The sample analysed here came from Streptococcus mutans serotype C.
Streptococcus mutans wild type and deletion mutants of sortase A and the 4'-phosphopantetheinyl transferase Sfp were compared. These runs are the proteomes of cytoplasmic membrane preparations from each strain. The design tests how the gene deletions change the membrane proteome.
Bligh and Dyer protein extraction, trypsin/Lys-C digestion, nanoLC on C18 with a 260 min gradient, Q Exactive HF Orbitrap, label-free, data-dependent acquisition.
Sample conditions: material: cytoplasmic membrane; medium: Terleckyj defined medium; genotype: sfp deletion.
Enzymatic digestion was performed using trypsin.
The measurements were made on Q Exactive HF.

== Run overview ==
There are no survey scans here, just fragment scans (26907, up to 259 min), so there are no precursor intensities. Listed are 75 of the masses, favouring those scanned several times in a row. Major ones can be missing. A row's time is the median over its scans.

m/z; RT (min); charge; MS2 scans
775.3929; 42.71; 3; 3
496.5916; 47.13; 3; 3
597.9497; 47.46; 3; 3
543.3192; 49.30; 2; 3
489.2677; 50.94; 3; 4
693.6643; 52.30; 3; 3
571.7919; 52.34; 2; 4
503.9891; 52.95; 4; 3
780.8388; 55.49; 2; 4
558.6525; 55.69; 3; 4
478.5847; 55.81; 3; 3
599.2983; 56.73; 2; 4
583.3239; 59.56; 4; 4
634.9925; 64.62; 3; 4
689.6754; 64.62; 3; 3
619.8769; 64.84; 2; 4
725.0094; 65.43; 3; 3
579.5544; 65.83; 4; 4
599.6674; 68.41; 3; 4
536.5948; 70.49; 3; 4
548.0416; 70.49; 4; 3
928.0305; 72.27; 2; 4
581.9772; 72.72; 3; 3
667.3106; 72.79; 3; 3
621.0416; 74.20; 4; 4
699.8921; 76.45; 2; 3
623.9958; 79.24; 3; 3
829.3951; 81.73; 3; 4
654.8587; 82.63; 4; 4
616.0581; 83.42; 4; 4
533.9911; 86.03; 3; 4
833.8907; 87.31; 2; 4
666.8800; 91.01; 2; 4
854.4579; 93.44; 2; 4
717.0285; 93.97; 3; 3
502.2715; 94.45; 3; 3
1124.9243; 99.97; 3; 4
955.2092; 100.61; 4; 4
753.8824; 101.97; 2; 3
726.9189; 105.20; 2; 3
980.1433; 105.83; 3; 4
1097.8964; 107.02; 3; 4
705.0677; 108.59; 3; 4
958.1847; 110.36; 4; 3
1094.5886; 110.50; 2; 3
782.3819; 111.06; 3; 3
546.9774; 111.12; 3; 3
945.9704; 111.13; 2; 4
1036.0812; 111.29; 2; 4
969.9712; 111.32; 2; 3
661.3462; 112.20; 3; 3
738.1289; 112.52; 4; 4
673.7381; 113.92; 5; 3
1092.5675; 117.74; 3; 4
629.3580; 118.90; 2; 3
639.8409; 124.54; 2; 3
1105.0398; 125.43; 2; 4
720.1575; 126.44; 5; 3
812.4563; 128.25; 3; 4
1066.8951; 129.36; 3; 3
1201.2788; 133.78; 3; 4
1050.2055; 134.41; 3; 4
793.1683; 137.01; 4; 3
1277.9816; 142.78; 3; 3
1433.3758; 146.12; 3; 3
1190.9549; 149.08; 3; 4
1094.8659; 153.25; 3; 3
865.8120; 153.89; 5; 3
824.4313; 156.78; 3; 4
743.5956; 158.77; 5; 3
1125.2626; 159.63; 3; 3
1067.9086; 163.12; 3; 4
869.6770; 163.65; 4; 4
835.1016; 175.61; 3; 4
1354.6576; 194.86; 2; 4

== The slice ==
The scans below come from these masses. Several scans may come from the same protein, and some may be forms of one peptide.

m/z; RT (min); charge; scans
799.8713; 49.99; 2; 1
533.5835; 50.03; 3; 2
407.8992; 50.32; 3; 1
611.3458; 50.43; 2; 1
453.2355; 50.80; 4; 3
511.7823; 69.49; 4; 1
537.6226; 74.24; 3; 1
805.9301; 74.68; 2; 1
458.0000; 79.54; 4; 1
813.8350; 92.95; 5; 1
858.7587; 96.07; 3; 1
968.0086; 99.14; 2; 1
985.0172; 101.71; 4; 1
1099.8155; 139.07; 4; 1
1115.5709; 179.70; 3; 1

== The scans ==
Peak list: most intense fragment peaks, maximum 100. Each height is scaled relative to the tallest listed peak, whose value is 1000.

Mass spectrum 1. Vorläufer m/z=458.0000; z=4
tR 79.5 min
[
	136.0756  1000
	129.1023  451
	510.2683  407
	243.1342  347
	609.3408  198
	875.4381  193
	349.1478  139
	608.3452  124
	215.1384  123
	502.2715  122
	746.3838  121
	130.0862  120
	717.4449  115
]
Candidate: EEILEVIKEHVTYAR
Confidence: 90%
Competing matches: none found
Source protein: 2-isopropylmalate synthase (leuA, A0AAX1K392)
Interpreted peaks:
- 136.0756: imm Y
- 215.1384: internal-EI-CO
- 243.1342: internal-EI
- 502.2715: y_8(2+)
- 510.2683: y_4
- 608.3452: y_10(2+)
- 609.3408: y_5
- 746.3838: y_6
- 875.4381: y_7

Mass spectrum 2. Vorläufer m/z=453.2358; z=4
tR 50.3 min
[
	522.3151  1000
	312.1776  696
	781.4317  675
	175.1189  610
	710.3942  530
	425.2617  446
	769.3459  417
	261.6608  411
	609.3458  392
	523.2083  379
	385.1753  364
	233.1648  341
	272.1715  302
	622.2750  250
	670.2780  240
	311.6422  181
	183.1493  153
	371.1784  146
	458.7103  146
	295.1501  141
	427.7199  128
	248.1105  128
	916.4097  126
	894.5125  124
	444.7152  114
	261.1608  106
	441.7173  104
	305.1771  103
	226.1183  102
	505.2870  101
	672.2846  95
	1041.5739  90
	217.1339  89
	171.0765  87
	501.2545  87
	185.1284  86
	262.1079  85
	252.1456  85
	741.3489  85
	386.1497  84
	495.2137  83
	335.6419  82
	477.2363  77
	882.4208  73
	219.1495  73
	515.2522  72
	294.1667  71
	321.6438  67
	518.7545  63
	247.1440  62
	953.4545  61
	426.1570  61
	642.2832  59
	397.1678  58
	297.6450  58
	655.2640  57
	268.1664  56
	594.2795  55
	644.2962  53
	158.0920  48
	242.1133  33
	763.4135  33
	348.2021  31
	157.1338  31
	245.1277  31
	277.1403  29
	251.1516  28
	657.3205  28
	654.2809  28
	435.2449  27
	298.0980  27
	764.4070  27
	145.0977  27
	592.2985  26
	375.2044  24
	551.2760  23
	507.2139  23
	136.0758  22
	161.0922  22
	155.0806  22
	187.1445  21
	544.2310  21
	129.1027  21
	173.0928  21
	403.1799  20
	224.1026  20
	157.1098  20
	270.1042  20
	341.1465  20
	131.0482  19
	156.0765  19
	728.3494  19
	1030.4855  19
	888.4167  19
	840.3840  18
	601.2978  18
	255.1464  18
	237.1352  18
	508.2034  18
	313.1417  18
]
Candidate: FPQC[Carbamidomethyl]HVFIATSPIHR
Confidence: 98%
Competing matches: none found
Source protein: 2-isopropylmalate synthase (leuA, A0AAX1K392)
Interpreted peaks:
- 145.0977: internal-AT-CO
- 155.0806: internal-AT-H2O
- 157.1098: y_1-H2O
- 157.1338: internal-IA-CO
- 158.0920: y_1-NH3
- 173.0928: internal-AT
- 175.1189: y_1
- 185.1284: internal-IA
- 217.1339: a_2
- 219.1495: internal-VF-CO
- 226.1183: internal-PQ
- 233.1648: internal-FI-CO
- 237.1352: internal-HV
- 245.1277: b_2
- 247.1440: internal-VF
- 251.1516: internal-IH
- 261.1608: internal-FI
- 261.6608: y_4(2+)
- 270.1042: internal-C[Carbamidomethyl]H-CO
- 294.1667: y_2-H2O
- 295.1501: y_2-NH3
- 298.0980: internal-C[Carbamidomethyl]H
- 305.1771: y_5(2+)
- 312.1776: y_2
- 335.6419: b_5(2+)
- 348.2021: internal-PIH
- 385.1753: b_6(2+)
- 386.1497: internal-PQC[Carbamidomethyl]
- 397.1678: internal-C[Carbamidomethyl]HV
- 425.2617: y_3
- 426.1570: internal-QC[Carbamidomethyl]H
- 458.7103: b_7(2+)
- 505.2870: y_4-NH3
- 515.2522: b_8(2+)
- 522.3151: y_4
- 523.2083: internal-PQC[Carbamidomethyl]H
- 544.2310: internal-C[Carbamidomethyl]HVF
- 601.2978: b_10(2+)
- 609.3458: y_5
- 622.2750: internal-PQC[Carbamidomethyl]HV
- 642.2832: a_5
- 670.2780: b_5
- 710.3942: y_6
- 741.3489: a_6
- 763.4135: y_7-H2O
- 764.4070: y_7-NH3
- 769.3459: b_6
- 781.4317: y_7
- 888.4167: a_7
- 894.5125: y_8
- 916.4097: b_7
- 1041.5739: y_9

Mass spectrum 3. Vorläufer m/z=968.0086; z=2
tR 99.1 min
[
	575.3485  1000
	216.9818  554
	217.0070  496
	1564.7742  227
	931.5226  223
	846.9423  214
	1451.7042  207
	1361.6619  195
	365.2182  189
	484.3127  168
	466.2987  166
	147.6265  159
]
Candidate: ELKLDFEEGEVAPLFAK
Confidence: 90%
Competing matches: none found
Source protein: 2-isopropylmalate synthase (leuA, A0AAX1K392)
Interpreted peaks:
- 365.2182: y_3
- 466.2987: b_4-H2O
- 484.3127: b_4
- 575.3485: y_5
- 846.9423: y_15(2+)
- 931.5226: y_9
- 1451.7042: y_13
- 1564.7742: y_14

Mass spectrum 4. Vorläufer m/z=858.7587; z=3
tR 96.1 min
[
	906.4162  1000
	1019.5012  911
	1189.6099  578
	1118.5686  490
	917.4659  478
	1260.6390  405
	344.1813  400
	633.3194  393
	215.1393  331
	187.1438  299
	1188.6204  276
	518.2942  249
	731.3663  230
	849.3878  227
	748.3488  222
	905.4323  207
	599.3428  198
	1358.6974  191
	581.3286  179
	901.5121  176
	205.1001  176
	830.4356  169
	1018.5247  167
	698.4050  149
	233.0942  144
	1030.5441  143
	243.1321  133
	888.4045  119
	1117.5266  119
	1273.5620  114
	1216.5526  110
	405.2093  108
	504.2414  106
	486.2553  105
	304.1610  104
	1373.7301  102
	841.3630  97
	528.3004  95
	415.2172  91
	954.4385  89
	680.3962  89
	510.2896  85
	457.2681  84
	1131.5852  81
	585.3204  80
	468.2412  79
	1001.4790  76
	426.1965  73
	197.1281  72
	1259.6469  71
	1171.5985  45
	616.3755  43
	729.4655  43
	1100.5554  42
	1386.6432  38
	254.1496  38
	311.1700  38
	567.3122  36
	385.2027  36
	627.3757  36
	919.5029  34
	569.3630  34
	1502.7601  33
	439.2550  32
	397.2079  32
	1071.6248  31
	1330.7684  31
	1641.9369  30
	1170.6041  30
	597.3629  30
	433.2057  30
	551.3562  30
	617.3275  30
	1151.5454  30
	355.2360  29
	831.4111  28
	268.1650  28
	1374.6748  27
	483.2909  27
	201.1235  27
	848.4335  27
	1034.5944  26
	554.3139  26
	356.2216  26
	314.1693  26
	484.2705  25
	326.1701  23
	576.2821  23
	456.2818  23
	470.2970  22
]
Candidate: TMIEMYHGGPVGLGTLSVNIAEER
Confidence: 99%
Competing matches: none found
Source protein: Holliday junction branch migration complex subunit RuvB (ruvB, Q8DWI4)
Interpreted peaks:
- 205.1001: a_2
- 233.0942: b_2
- 304.1610: y_2
- 433.2057: y_3
- 504.2414: y_4
- 617.3275: y_5
- 731.3663: y_6
- 830.4356: y_7
- 917.4659: y_8
- 1030.5441: y_9
- 1131.5852: y_10
- 1170.6041: y_11-H2O
- 1171.5985: y_22(2+)
- 1188.6204: y_11
- 1216.5526: b_11
- 1273.5620: b_12
- 1386.6432: b_13
Likely also present: TLEIAAVLGTNDITER (2+, m/z 858.47): b_2 215.1393, b_3 344.1813, y_3 405.2093, b_4 457.2681, y_4 518.2942, b_5 528.3004, b_6 599.3428, y_5 633.3194, b_7 698.4050, y_8 905.4323

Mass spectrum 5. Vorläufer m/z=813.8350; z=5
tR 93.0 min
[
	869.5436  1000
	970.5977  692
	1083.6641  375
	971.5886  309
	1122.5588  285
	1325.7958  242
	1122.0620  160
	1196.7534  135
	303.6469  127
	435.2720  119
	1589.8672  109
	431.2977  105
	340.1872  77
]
Candidate: AVVGGNAFSHESGIHQDGFLKNPLTYEIITPELVGVKK
Confidence: 60%
Competing matches: none found
Source protein: 2-isopropylmalate synthase (leuA, A0AAX1K392), if the peptide is right
Interpreted peaks:
- 340.1872: internal-PEL
- 431.2977: y_4
- 435.2720: y_8(2+)
- 869.5436: y_8
- 970.5977: y_9
- 1083.6641: y_10
- 1196.7534: y_11
- 1325.7958: y_12

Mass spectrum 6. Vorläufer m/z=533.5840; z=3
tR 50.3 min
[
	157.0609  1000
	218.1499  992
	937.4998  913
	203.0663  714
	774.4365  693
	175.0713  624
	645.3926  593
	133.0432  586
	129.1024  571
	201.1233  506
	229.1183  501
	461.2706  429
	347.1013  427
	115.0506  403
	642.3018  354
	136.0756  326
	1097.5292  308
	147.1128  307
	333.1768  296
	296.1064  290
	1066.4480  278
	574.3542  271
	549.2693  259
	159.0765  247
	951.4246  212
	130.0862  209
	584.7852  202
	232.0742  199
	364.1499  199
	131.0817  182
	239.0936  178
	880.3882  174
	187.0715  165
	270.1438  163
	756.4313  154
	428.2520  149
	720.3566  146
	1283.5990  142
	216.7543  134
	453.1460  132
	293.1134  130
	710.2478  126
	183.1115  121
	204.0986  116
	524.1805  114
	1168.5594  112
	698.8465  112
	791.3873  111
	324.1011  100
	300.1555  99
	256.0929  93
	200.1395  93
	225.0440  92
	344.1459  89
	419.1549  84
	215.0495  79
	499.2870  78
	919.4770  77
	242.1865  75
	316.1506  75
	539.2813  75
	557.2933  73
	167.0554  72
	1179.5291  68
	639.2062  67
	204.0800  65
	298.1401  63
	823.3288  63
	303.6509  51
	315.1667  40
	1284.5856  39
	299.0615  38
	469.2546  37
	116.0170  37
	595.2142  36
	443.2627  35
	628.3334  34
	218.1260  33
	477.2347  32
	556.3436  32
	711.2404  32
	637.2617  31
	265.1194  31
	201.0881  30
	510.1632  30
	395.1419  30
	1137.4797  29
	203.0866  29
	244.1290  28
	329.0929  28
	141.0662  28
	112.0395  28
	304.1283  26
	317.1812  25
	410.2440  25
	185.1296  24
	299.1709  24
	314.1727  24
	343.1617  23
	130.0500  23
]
Candidate: SDIDAC[Carbamidomethyl]YEALKDAK
Confidence: 99%
Competing matches: none found
Source protein: 2-isopropylmalate synthase (leuA, A0AAX1K392)
Interpreted peaks:
- 129.1024: y_1-H2O
- 130.0862: y_1-NH3
- 133.0432: imm C(cam)
- 136.0756: imm Y
- 147.1128: y_1
- 159.0765: internal-DA-CO
- 175.0713: a_2
- 185.1296: internal-AL
- 187.0715: internal-DA
- 200.1395: y_2-H2O
- 201.0881: internal-EA
- 201.1233: y_2-NH3
- 203.0663: b_2
- 204.0800: internal-AC[Carbamidomethyl]-CO
- 218.1499: y_2
- 229.1183: internal-DI
- 232.0742: internal-AC[Carbamidomethyl]
- 242.1865: internal-LK
- 244.1290: internal-KD
- 265.1194: internal-YE-CO
- 293.1134: internal-YE
- 296.1064: internal-C[Carbamidomethyl]Y-CO
- 298.1401: b_3-H2O
- 300.1555: internal-IDA
- 314.1727: internal-EAL
- 315.1667: y_3-H2O
- 316.1506: b_3
- 324.1011: internal-C[Carbamidomethyl]Y
- 333.1768: y_3
- 344.1459: internal-DID
- 347.1013: internal-DAC[Carbamidomethyl]
- 364.1499: internal-YEA
- 428.2520: internal-ALKD
- 443.2627: y_4-H2O
- 453.1460: internal-C[Carbamidomethyl]YE
- 461.2706: y_4
- 469.2546: y_8(2+)
- 477.2347: internal-YEAL
- 510.1632: internal-DAC[Carbamidomethyl]Y
- 524.1805: internal-AC[Carbamidomethyl]YE
- 549.2693: y_9(2+)
- 556.3436: y_5-H2O
- 574.3542: y_5
- 584.7852: y_10(2+)
- 642.3018: y_11(2+)
- 645.3926: y_6
- 698.8465: y_12(2+)
- 756.4313: y_7-H2O
- 774.4365: y_7
- 937.4998: y_8
- 1097.5292: y_9
- 1168.5594: y_10
- 1283.5990: y_11

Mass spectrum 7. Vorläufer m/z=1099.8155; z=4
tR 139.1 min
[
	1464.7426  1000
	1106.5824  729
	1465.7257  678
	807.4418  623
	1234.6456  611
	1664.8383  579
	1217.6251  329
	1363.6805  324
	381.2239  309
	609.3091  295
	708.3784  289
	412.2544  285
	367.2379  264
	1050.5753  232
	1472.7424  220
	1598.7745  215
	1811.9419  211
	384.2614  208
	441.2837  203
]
Candidate: unknown

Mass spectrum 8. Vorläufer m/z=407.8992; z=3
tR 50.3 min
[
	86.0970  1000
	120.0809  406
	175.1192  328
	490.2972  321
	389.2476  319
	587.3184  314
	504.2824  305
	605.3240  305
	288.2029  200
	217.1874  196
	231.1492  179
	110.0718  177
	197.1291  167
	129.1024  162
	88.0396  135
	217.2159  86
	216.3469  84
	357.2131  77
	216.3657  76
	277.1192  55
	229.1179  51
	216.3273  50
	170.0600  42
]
Candidate: KVEFLDTTLR
Confidence: 99%
Competing matches: none found
Source protein: 2-isopropylmalate synthase (leuA, A0AAX1K392)
Interpreted peaks:
- 86.0970: imm L/I
- 88.0396: imm D
- 120.0809: imm F
- 175.1192: y_1
- 229.1179: internal-VE
- 277.1192: internal-EF
- 288.2029: y_2
- 357.2131: b_3
- 389.2476: y_3
- 490.2972: y_4
- 504.2824: b_4
- 587.3184: y_5-H2O
- 605.3240: y_5

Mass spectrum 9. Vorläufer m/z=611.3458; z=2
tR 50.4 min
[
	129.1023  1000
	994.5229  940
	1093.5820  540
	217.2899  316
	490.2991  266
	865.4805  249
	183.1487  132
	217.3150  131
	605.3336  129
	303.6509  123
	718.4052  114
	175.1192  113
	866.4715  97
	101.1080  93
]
The same neutral mass as scan 8, at another charge and at about the same time. Shared peaks include that scan's y_1, y_4 and y_5.
Candidate: KVEFLDTTLR
Confidence: 99%
Competing matches: none found
Source protein: 2-isopropylmalate synthase (leuA, A0AAX1K392)
Interpreted peaks:
- 101.1080: a_1
- 175.1192: y_1
- 490.2991: y_4
- 605.3336: y_5
- 718.4052: y_6
- 865.4805: y_7
- 994.5229: y_8
- 1093.5820: y_9

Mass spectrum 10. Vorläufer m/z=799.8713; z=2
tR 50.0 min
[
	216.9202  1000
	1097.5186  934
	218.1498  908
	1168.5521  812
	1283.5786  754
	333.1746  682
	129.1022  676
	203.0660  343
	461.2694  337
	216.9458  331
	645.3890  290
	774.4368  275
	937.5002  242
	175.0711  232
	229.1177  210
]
The same neutral mass as scan 6, at another charge and at about the same time. Recurring here: that scan's y_3, y_4, y_6, y_7, y_8, y_9, y_10 and y_11.
Candidate: SDIDAC[Carbamidomethyl]YEALKDAK
Confidence: 99%
Competing matches: none found
Source protein: 2-isopropylmalate synthase (leuA, A0AAX1K392)
Interpreted peaks:
- 129.1022: y_1-H2O
- 175.0711: a_2
- 203.0660: b_2
- 218.1498: y_2
- 229.1177: internal-DI
- 333.1746: y_3
- 461.2694: y_4
- 645.3890: y_6
- 774.4368: y_7
- 937.5002: y_8
- 1097.5186: y_9
- 1168.5521: y_10
- 1283.5786: y_11

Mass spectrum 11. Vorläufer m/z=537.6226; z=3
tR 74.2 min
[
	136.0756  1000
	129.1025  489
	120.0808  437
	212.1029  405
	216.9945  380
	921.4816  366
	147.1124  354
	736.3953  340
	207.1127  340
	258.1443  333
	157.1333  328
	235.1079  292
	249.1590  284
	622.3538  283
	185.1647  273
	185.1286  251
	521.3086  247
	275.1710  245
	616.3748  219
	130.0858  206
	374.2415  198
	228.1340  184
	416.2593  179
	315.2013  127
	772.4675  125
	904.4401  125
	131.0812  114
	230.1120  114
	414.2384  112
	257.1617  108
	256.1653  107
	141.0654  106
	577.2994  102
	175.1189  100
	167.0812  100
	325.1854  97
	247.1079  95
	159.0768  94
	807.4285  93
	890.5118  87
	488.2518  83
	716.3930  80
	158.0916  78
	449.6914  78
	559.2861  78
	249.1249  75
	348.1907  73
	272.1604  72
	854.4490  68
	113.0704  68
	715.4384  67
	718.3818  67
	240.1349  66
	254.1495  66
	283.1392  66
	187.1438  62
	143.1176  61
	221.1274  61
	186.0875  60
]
Candidate: ASAIAYINANTFVQK
Confidence: 99%
Competing matches: none found
Source protein: 2-isopropylmalate synthase (leuA, A0AAX1K392)
Interpreted peaks:
- 120.0808: imm F
- 129.1025: y_1-H2O
- 130.0858: y_1-NH3
- 131.0812: a_2
- 136.0756: imm Y
- 141.0654: b_2-H2O
- 147.1124: y_1
- 157.1333: internal-AI-CO
- 158.0916: internal-NA-CO
- 159.0768: b_2
- 185.1286: internal-AI
- 186.0875: internal-NA
- 207.1127: internal-AY-CO
- 212.1029: b_3-H2O
- 221.1274: internal-TF-CO
- 228.1340: internal-IN
- 230.1120: b_3
- 235.1079: internal-AY
- 249.1249: internal-TF
- 254.1495: internal-SAI-H2O
- 256.1653: internal-AIA
- 257.1617: y_2-H2O
- 258.1443: y_2-NH3
- 272.1604: internal-SAI
- 275.1710: y_2
- 325.1854: b_4-H2O
- 348.1907: internal-IAY
- 374.2415: y_3
- 414.2384: b_5
- 521.3086: y_4
- 559.2861: b_6-H2O
- 577.2994: b_6
- 622.3538: y_5
- 718.3818: y_6-H2O
- 736.3953: y_6
- 807.4285: y_7
- 904.4401: y_8-NH3
- 921.4816: y_8

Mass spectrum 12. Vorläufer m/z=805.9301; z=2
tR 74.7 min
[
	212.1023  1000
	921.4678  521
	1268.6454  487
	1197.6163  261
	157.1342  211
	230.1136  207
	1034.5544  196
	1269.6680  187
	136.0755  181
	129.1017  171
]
Candidate: ASAIAYINANTFVQK
Confidence: 90%
Competing matches: none found
Source protein: 2-isopropylmalate synthase (leuA, A0AAX1K392)
Interpreted peaks:
- 129.1017: y_1-H2O
- 136.0755: imm Y
- 212.1023: b_3-H2O
- 230.1136: b_3
- 921.4678: y_8
- 1034.5544: y_9
- 1197.6163: y_10
- 1268.6454: y_11

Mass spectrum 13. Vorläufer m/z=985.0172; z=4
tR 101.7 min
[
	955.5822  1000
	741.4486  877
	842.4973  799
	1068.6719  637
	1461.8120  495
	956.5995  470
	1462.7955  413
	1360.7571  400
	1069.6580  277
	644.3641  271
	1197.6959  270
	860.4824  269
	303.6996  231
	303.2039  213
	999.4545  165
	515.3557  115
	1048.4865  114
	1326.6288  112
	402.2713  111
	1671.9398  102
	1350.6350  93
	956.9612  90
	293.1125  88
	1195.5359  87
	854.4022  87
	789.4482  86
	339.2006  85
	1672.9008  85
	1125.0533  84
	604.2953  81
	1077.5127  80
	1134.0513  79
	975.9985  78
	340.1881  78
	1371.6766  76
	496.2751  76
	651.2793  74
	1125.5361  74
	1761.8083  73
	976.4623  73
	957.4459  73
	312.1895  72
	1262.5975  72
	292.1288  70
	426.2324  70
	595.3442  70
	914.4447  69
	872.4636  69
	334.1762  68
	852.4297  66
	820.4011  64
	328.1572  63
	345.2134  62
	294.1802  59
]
Candidate: AVVGGNAFSHESGIHQDGFLKNPLTYEIITPELVGVK
Confidence: 90%
Competing matches: none found
Source protein: 2-isopropylmalate synthase (leuA, A0AAX1K392)
Interpreted peaks:
- 293.1125: internal-YE
- 294.1802: internal-PLT-H2O
- 303.2039: y_3
- 312.1895: internal-PLT
- 340.1881: internal-PEL
- 402.2713: y_4
- 426.2324: internal-NPLT
- 496.2751: internal-PELVG
- 515.3557: y_5
- 595.3442: internal-PELVGV
- 604.2953: internal-PLTYE
- 741.4486: y_7
- 842.4973: y_8
- 955.5822: y_9
- 1068.6719: y_10
- 1125.0533: b_22-NH3(2+)
- 1195.5359: b_13-H2O
- 1197.6959: y_11
- 1326.6288: b_14
- 1360.7571: y_12
- 1461.8120: y_13
- 1671.9398: y_15

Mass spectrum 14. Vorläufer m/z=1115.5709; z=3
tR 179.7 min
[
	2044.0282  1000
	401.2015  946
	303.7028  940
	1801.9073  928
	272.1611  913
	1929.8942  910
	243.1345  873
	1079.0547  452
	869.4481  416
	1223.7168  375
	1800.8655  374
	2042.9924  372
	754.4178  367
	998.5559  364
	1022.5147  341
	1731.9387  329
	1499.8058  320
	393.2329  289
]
Candidate: no reliable match

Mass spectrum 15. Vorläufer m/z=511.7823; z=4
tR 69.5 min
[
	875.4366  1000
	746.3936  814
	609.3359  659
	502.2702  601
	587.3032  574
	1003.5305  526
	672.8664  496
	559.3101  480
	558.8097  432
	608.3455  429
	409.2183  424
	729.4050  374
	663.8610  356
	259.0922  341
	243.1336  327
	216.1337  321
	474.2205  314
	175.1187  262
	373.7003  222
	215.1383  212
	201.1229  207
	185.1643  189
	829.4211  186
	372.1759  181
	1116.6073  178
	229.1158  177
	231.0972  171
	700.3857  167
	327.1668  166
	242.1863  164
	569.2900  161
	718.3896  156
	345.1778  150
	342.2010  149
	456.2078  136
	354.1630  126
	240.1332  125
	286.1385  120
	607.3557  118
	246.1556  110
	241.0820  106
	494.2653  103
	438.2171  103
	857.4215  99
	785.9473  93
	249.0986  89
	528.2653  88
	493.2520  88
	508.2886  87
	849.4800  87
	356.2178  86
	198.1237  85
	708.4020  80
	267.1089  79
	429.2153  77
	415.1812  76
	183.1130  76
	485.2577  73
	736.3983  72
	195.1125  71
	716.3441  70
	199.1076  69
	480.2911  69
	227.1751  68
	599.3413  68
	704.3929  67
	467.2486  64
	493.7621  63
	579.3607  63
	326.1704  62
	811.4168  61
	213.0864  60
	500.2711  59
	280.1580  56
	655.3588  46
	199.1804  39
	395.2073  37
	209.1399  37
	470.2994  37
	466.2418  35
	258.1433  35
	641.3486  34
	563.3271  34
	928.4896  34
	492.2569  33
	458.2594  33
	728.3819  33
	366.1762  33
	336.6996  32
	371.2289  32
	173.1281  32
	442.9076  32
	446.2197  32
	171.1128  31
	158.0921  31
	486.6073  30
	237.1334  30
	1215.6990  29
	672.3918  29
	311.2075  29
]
Relative to scan 1, this peptide measures about 215.13 Da heavier. Recurring here: scan 1's y_5, y_6, y_7, y_8(2+) and y_10(2+).
Candidate: SKEEILEVIKEHVTYAR
Confidence: 99%
Competing matches: none found
Source protein: 2-isopropylmalate synthase (leuA, A0AAX1K392)
Interpreted peaks:
- 158.0921: y_1-NH3
- 173.1281: internal-VT-CO
- 175.1187: y_1
- 183.1130: internal-VT-H2O
- 198.1237: b_2-H2O
- 199.1076: b_2-NH3
- 199.1804: internal-IL-CO
- 201.1229: internal-VT
- 209.1399: internal-HV-CO
- 215.1383: internal-EI-CO
- 216.1337: b_2
- 227.1751: internal-IL
- 229.1158: internal-EV
- 231.0972: internal-EE-CO
- 237.1334: internal-HV
- 240.1332: internal-KE-H2O
- 241.0820: internal-EE-H2O
- 242.1863: internal-IK
- 243.1336: internal-EI
- 246.1556: y_2
- 249.0986: internal-EH-H2O
- 258.1433: internal-KE
- 259.0922: internal-EE
- 267.1089: internal-EH
- 327.1668: b_3-H2O
- 342.2010: internal-LEV
- 345.1778: b_3
- 354.1630: internal-EEI-H2O
- 356.2178: internal-EIL
- 366.1762: internal-EHV
- 371.2289: internal-IKE
- 372.1759: internal-EEI
- 373.7003: y_6(2+)
- 409.2183: y_3
- 429.2153: y_7-H2O(2+)
- 438.2171: y_7(2+)
- 456.2078: b_4-H2O
- 470.2994: internal-EVIK
- 474.2205: b_4
- 485.2577: internal-EEIL
- 486.6073: y_12(3+)
- 492.2569: y_4-H2O
- 500.2711: internal-KEEI
- 502.2702: y_8(2+)
- 508.2886: internal-IKEH
- 558.8097: y_9(2+)
- 559.3101: a_5
- 569.2900: b_5-H2O
- 587.3032: b_5
- 599.3413: y_10-H2O(2+)
- 608.3455: y_10(2+)
- 609.3359: y_5
- 641.3486: b_11-NH3(2+)
- 663.8610: y_11-H2O(2+)
- 672.3918: a_6
- 672.8664: y_11(2+)
- 700.3857: b_6
- 718.3896: b_12(2+)
- 728.3819: y_6-H2O
- 729.4050: y_12(2+)
- 746.3936: y_6
- 785.9473: y_13(2+)
- 811.4168: b_7-H2O
- 829.4211: b_7
- 857.4215: y_7-H2O
- 875.4366: y_7
- 928.4896: b_8
- 1003.5305: y_8
- 1116.6073: y_9

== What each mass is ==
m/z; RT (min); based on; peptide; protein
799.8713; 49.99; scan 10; SDIDAC[Carbamidomethyl]YEALKDAK; leuA
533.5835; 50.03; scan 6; SDIDAC[Carbamidomethyl]YEALKDAK; leuA
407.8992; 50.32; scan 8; KVEFLDTTLR; leuA
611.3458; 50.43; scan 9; KVEFLDTTLR; leuA
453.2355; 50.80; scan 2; FPQC[Carbamidomethyl]HVFIATSPIHR; leuA
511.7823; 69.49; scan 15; SKEEILEVIKEHVTYAR; leuA
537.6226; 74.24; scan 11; ASAIAYINANTFVQK; leuA
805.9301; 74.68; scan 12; ASAIAYINANTFVQK; leuA
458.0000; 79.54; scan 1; EEILEVIKEHVTYAR; leuA
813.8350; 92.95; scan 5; AVVGGNAFSHESGIHQDGFLKNPLTYEIITPELVGVKK (uncertain); leuA, if the peptide is right
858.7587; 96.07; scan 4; TMIEMYHGGPVGLGTLSVNIAEER; ruvB
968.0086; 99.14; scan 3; ELKLDFEEGEVAPLFAK; leuA
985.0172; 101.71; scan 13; AVVGGNAFSHESGIHQDGFLKNPLTYEIITPELVGVK; leuA
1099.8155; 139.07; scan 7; no label; -
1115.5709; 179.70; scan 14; no label; -

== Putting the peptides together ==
- Scans 1, 2, 3, 6, 8, 9, 10, 11, 12, 13 and 15: 8 peptides of 2-isopropylmalate synthase (leuA, A0AAX1K392). These scans cover residues 3-12, 78-106, 113-129, 285-321, 342-358 and 488-502 of its 521 residues. Scan 5 may belong here too.